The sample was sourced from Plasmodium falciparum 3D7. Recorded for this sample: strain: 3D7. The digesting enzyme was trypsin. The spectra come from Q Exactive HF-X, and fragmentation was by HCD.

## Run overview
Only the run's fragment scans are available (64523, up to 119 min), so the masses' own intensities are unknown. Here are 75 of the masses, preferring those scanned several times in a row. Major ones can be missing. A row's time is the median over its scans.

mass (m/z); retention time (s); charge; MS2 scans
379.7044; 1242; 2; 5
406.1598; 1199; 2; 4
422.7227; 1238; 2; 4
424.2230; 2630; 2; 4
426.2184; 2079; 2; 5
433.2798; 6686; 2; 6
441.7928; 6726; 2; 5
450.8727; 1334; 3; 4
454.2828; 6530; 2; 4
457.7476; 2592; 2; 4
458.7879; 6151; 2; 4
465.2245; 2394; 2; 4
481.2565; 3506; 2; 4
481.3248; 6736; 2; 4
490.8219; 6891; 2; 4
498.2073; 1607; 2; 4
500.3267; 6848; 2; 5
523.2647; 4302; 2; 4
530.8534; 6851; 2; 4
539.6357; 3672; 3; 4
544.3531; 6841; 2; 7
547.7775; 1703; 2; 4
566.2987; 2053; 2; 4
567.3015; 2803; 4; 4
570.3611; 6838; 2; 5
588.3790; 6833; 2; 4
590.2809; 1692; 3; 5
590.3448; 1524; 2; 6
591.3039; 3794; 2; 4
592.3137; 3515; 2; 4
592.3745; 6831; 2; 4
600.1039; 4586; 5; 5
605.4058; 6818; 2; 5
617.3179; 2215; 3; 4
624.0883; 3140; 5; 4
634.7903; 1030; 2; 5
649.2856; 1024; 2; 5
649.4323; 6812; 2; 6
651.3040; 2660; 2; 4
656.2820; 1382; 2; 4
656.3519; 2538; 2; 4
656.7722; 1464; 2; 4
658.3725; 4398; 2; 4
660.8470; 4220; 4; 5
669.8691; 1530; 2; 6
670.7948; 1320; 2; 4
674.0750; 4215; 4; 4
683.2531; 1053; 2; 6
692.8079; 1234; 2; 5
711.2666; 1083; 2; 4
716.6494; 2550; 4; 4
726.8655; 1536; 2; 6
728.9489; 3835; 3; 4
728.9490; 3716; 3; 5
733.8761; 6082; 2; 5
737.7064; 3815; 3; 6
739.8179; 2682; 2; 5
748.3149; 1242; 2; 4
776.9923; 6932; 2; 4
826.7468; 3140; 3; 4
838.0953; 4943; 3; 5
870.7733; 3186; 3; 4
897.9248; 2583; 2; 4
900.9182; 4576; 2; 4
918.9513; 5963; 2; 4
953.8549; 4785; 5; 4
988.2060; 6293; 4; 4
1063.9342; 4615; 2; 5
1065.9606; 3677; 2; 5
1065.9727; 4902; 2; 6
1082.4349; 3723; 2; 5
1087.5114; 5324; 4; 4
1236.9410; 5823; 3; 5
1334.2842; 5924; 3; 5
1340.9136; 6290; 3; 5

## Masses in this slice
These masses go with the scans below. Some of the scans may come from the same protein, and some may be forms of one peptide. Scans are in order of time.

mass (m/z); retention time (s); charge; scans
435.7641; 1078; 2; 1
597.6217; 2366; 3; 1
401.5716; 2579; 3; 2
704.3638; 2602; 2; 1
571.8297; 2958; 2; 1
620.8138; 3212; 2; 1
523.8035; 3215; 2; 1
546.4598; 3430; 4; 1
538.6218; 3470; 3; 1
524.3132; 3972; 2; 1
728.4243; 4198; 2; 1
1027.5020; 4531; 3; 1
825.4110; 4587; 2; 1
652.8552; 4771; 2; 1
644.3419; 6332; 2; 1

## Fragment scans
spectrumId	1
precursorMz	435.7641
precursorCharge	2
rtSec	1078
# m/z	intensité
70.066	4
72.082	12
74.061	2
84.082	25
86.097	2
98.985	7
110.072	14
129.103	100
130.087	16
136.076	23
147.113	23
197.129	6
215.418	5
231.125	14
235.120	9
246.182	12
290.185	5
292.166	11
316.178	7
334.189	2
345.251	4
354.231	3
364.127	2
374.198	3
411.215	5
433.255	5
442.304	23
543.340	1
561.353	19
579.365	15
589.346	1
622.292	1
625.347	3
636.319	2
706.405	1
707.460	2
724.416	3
Assigned peaks: no assignments
Best hit: none found

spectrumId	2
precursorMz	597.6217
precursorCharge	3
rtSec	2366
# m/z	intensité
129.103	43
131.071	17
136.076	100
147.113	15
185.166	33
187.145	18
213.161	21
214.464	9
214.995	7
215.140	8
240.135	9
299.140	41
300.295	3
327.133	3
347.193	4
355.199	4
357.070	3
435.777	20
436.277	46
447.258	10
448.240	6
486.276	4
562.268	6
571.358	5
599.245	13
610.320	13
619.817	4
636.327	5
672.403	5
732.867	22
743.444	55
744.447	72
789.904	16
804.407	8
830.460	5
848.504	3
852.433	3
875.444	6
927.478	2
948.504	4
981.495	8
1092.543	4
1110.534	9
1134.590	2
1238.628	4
Assigned peaks: 129.103 [y1-H2O], 136.076 [immonium Y], 147.113 [y1], 299.140 [a2], 327.133 [b2], 355.199 [PEK internal], 447.258 [y4], 610.320 [y5], 619.817 [y10++], 732.867 [y12++], 981.495 [y8], 1110.534 [y9], 1238.628 [y10]
Best hit: YYPEKEEEIYSNVK
Estimated confidence: 0.99

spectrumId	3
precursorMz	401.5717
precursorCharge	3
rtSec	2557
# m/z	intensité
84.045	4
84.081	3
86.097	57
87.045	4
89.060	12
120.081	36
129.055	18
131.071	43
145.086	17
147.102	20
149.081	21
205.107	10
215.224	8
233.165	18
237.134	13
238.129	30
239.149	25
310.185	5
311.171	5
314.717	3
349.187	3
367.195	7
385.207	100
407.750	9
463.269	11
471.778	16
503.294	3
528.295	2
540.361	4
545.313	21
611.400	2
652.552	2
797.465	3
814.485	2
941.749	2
Assigned peaks: 84.045 [immonium E-H2O], 86.097 [immonium L/I], 120.081 [immonium F], 233.165 [a2], 314.717 [y5++], 407.750 [y7++], 463.269 [y8-NH3++], 471.778 [y8++], 540.361 [y4-NH3], 545.313 [y9++], 611.400 [y5-NH3], 797.465 [y7-NH3], 814.485 [y7]
Best hit: IFQGEALLRR
Estimated confidence: 0.90

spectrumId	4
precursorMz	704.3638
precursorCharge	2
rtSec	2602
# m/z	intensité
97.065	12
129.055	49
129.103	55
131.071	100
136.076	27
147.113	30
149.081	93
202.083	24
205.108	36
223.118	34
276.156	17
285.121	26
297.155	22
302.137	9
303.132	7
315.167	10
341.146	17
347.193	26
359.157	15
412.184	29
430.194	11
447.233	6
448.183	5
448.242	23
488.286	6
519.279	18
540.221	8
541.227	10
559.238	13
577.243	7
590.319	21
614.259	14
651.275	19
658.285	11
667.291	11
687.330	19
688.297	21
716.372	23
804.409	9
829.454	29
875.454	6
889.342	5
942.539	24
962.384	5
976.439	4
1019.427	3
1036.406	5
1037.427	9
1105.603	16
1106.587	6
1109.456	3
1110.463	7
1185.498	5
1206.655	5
Assigned peaks: 129.103 [y1-H2O], 136.076 [immonium Y], 147.113 [y1], 202.083 [b2], 285.121 [b3-H2O], 303.132 [b3], 448.183 [b4-H2O], 488.286 [y4], 716.372 [y6], 829.454 [y7], 942.539 [y8], 1105.603 [y9], 1206.655 [y10]
Best hit: NSTYLLNNNLNK
Estimated confidence: 0.99

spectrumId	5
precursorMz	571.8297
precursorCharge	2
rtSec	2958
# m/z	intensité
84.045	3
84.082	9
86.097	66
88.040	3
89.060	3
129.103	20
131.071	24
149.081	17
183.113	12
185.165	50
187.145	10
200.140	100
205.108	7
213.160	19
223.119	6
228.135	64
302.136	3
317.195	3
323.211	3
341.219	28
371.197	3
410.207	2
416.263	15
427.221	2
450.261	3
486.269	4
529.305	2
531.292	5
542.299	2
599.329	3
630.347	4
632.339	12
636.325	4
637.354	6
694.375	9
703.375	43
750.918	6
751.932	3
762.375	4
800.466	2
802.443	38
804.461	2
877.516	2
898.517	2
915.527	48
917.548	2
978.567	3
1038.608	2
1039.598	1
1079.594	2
Assigned peaks: 86.097 [immonium L/I], 88.040 [immonium D], 185.165 [LV-CO internal], 200.140 [a2], 213.160 [LV internal], 228.135 [b2], 317.195 [y3], 323.211 [b3-H2O], 341.219 [b3], 416.263 [y4], 531.292 [y5], 632.339 [y6], 703.375 [y7], 802.443 [y8], 915.527 [y9]
Best hit: NILVATDVAAR
Estimated confidence: 0.99

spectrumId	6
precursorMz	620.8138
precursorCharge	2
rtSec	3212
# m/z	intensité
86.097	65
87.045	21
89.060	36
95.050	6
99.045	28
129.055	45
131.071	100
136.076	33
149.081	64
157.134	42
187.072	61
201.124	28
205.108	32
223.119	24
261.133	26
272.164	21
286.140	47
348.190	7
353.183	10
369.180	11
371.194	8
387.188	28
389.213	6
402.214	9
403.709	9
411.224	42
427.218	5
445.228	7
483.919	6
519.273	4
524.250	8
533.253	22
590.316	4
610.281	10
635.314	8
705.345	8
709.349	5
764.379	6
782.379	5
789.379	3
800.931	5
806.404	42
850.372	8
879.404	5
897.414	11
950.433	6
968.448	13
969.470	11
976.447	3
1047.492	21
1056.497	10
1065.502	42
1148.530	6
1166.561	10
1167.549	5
Assigned peaks: 86.097 [immonium L/I], 136.076 [immonium Y], 157.134 [a2], 272.164 [b3], 348.190 [y3], 403.709 [y7++], 610.281 [y5], 709.349 [y6], 789.379 [y7-NH3], 806.404 [y7], 969.470 [y8], 1056.497 [y9]
Best hit: ALSYPVFDSNK
Estimated confidence: 0.99

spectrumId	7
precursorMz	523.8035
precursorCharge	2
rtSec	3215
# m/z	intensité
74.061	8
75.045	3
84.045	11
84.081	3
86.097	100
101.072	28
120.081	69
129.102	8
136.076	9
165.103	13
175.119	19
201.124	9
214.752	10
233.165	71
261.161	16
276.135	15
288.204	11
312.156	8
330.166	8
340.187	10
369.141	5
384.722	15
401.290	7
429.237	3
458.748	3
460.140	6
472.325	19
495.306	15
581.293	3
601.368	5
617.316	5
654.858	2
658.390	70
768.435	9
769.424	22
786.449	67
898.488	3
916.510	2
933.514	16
Assigned peaks: 84.045 [immonium E-H2O], 86.097 [immonium L/I], 101.072 [immonium Q], 120.081 [immonium F], 175.119 [y1], 233.165 [a2], 261.161 [b2], 276.135 [FQ internal], 288.204 [y2], 384.722 [y7-H2O++], 401.290 [y3], 458.748 [y8-NH3++], 472.325 [y4], 601.368 [y5], 658.390 [y6], 768.435 [y7-H2O], 769.424 [y7-NH3], 786.449 [y7], 933.514 [y8]
Best hit: IFQGEALLR
Estimated confidence: 0.99

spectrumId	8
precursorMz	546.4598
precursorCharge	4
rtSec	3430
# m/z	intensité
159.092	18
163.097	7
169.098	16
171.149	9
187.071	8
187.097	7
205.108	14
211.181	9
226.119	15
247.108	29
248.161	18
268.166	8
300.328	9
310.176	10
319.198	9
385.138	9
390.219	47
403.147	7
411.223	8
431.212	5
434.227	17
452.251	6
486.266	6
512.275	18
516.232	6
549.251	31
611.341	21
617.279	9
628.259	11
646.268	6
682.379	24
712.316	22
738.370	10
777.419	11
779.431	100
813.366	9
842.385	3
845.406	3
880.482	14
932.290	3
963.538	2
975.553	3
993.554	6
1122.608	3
Assigned peaks: no assignments
Best hit: unidentified

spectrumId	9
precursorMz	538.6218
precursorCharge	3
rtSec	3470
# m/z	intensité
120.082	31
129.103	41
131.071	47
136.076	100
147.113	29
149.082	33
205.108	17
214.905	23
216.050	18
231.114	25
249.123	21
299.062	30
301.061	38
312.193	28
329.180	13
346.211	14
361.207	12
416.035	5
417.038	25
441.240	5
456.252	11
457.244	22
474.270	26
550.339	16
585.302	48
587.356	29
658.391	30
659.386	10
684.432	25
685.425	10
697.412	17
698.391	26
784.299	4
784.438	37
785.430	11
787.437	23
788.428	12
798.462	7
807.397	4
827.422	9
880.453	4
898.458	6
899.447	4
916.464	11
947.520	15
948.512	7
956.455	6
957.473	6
Assigned peaks: 129.103 [y1-H2O], 147.113 [y1], 329.180 [y3-NH3], 346.211 [y3], 457.244 [y4-NH3], 474.270 [y4], 585.302 [b5], 587.356 [y5], 658.391 [y6], 698.391 [b6], 787.437 [y7], 827.422 [b7], 898.458 [y8-H2O], 899.447 [y8-NH3], 916.464 [y8], 956.455 [b8]
Best hit: NKLNDLEEALQQAK
Estimated confidence: 0.99

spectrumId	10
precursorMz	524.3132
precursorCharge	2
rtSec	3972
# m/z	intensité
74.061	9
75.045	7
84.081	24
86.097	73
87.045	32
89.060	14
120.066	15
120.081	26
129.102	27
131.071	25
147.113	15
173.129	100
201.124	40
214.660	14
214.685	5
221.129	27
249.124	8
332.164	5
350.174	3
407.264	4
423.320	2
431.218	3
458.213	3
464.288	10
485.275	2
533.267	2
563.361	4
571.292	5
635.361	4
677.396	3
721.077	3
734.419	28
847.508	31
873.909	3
Assigned peaks: 84.081 [immonium K-NH3], 86.097 [immonium L/I], 120.081 [immonium F], 129.102 [y1-H2O], 147.113 [y1], 173.129 [a2], 201.124 [b2], 407.264 [y3], 464.288 [y4], 485.275 [b5], 563.361 [y5], 677.396 [y6], 734.419 [y7], 847.508 [y8]
Best hit: SLLGNVGFIK
Estimated confidence: 0.99

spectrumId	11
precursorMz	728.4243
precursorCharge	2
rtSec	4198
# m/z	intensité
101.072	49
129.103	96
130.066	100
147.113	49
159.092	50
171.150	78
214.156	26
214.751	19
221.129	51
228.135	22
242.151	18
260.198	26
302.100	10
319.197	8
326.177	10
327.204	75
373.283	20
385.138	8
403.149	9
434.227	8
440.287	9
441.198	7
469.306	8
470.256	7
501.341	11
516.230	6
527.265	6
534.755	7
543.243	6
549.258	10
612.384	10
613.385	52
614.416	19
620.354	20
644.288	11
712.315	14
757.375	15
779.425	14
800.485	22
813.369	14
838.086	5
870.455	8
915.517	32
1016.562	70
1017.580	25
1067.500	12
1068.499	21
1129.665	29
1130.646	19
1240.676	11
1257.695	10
Assigned peaks: 101.072 [immonium Q], 129.103 [y1-H2O], 147.113 [y1], 171.150 [a2], 260.198 [y2], 302.100 [DAD internal], 327.204 [b3], 373.283 [y3], 403.149 [TDAD internal], 440.287 [b4], 501.341 [y4], 614.416 [y5], 620.354 [y11-H2O++], 800.485 [y7], 915.517 [y8], 1016.562 [y9], 1129.665 [y10], 1240.676 [y11-NH3], 1257.695 [y11]
Best hit: VVQLTDADLQIIK
Estimated confidence: 0.99

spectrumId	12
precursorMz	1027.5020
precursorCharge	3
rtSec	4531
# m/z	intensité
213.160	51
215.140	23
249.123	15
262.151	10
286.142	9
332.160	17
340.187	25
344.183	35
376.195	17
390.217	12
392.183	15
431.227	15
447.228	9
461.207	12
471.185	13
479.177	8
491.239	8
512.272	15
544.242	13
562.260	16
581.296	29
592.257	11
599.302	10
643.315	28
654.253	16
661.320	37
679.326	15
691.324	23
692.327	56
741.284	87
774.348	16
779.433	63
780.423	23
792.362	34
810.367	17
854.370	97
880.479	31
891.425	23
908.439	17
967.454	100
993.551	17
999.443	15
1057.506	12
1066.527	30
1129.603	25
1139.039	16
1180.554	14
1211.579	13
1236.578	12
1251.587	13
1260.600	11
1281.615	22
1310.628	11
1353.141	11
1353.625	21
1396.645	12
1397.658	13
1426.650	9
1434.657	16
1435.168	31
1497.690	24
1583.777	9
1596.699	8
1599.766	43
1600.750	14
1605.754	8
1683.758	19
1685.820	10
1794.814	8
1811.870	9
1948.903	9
Assigned peaks: 213.160 [b2], 262.151 [y2], 376.195 [y3], 392.183 [LYD internal], 479.177 [YDAE internal], 654.253 [y5], 691.324 [b6], 741.284 [y6], 854.370 [y7], 891.425 [b16-H2O++], 967.454 [y8], 1057.506 [b19++], 1066.527 [y9], 1139.039 [y20++], 1180.554 [y10], 1251.587 [y22-NH3++], 1281.615 [y11], 1353.141 [b24++], 1396.645 [y12], 1397.658 [y12 iso1], 1434.657 [y25++], 1435.168 [y25++ iso1], 1497.690 [y13], 1583.777 [b14], 1683.758 [y15], 1794.814 [y16-NH3], 1811.870 [y16], 1948.903 [y17]
Best hit: VLYDAEISQIHQSVTDTNVILSM(+31.99)DNSR
Estimated confidence: 0.85
Next best: none of these (confidence 0.15)

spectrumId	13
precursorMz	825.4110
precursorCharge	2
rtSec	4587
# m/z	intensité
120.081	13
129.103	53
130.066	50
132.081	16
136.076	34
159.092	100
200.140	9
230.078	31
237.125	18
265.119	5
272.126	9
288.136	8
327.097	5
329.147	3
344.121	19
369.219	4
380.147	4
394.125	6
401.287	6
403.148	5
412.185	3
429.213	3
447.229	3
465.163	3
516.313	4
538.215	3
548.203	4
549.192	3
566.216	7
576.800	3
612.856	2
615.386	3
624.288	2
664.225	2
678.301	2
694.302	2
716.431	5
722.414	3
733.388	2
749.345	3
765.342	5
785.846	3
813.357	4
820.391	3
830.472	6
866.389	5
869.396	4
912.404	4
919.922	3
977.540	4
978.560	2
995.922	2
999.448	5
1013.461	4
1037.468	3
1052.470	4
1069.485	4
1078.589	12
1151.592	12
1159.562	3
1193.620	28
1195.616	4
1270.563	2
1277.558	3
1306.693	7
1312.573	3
Assigned peaks: 120.081 [immonium F], 230.078 [b2], 327.097 [b3-NH3], 344.121 [b3], 401.287 [y3], 516.313 [y4], 615.386 [y5], 716.431 [y6], 830.472 [y7], 977.540 [y8], 1078.589 [y9], 1193.620 [y10], 1306.693 [y11]
Best hit: NDNIDTFNTVDLLR
Estimated confidence: 0.99

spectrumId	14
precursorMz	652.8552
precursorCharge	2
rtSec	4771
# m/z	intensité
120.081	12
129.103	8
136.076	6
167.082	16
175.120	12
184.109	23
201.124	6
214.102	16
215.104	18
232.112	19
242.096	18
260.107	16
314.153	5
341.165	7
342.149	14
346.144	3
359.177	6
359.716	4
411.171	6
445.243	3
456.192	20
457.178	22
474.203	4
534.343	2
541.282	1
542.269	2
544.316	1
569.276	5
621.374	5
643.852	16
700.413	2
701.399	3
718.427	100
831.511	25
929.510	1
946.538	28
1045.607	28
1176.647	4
Assigned peaks: 120.081 [immonium F], 175.120 [y1], 215.104 [VD internal], 232.112 [a2], 242.096 [b2-H2O], 260.107 [b2], 341.165 [b3-H2O], 342.149 [b3-NH3], 346.144 [MVD internal], 359.177 [b3], 359.716 [y6++], 445.243 [IPSF internal], 456.192 [b4-H2O], 457.178 [b4-NH3], 474.203 [b4], 534.343 [y4], 544.316 [PSFLV internal], 569.276 [b5-H2O], 621.374 [y5], 643.852 [precursor-H2O++], 700.413 [y6-H2O], 701.399 [y6-NH3], 718.427 [y6], 831.511 [y7], 929.510 [y8-NH3], 946.538 [y8], 1045.607 [y9], 1176.647 [y10]
Best hit: QMVDIPSFLVR
Estimated confidence: 0.99

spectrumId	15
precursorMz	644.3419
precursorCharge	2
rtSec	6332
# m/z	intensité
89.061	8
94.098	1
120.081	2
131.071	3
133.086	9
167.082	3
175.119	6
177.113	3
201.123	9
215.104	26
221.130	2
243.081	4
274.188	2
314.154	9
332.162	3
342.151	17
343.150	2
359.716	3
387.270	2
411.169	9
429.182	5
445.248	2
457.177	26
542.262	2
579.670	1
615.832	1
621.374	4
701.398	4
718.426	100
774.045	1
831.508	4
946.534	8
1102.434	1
Relative to scan 14, the neutral mass is about 17.03 Da lighter. Shared peaks include scan 14's y1, y5, y6, y6++, y7 and y8. Moved by the same mass: that scan's b2 to 243.081, b3 to 342.151, b4 to 457.177.
Assigned peaks: 120.081 [immonium F], 175.119 [y1], 215.104 [VD internal], 243.081 [b2], 274.188 [y2], 314.154 [a3], 332.162 [PSF internal], 342.151 [b3], 359.716 [y6++], 387.270 [y3], 429.182 [a4], 445.248 [IPSF internal], 457.177 [b4], 621.374 [y5], 701.398 [y6-NH3], 718.426 [y6], 831.508 [y7], 946.534 [y8]
Best hit: (-17.03)-QMVDIPSFLVR
Estimated confidence: 0.99

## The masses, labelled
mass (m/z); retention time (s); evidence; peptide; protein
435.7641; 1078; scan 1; unknown; -
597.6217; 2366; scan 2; YYPEKEEEIYSNVK; RNA helicase (Q8IAU1)
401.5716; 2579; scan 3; IFQGEALLRR; 40S ribosomal protein S9, putative (Q8I3R0)
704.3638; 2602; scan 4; NSTYLLNNNLNK; Uncharacterized protein (A0A5K1K7Z9)
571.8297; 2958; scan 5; NILVATDVAAR; RNA helicase (Q8IAU1)
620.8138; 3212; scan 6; ALSYPVFDSNK; Uncharacterized protein (A0A5K1K7Z9)
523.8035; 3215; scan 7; IFQGEALLR; 40S ribosomal protein S9, putative (Q8I3R0)
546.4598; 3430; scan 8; unknown; -
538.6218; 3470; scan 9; NKLNDLEEALQQAK; KRT2 of Homo sapiens (or a close relative), a contaminant
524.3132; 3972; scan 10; SLLGNVGFIK; Clustered-asparagine-rich protein (P13824)
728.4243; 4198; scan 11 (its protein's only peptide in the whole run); VVQLTDADLQIIK; Ribosome biogenesis protein BOP1 homolog (Q8IM36) (rests on one peptide)
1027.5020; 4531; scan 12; VLYDAEISQIHQSVTDTNVILSM(+31.99)DNSR; KRT2 of Homo sapiens (or a close relative), a contaminant
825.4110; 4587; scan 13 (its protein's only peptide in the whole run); NDNIDTFNTVDLLR; AP2 domain transcription factor, putative (Q8IIS4) (rests on one peptide)
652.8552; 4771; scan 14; QMVDIPSFLVR; 40S ribosomal protein S9, putative (Q8I3R0)
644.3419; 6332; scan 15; (-17.03)-QMVDIPSFLVR; 40S ribosomal protein S9, putative (Q8I3R0)

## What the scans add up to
- Scans 2 and 5: 2 peptides of RNA helicase (PF3D7_0810600, Q8IAU1). These scans cover residues 318-331 and 697-707 of its 941 residues.
- Scans 3, 7, 14 and 15: 3 peptides of 40S ribosomal protein S9, putative (PF3D7_0520000, Q8I3R0). These scans cover residues 70-79 and 139-149 of its 189 residues.
- Scans 4 and 6: 2 peptides of Uncharacterized protein (PF3D7_0813000, A0A5K1K7Z9). These scans cover residues 487-498 and 587-597 of its 599 residues.
- Scans 9 and 12: 2 peptides of Keratin, type II cytoskeletal 2 epidermal (KRT2, P35908, Homo sapiens), a common contaminant. These scans cover residues 315-341 and 440-453 of its 639 residues.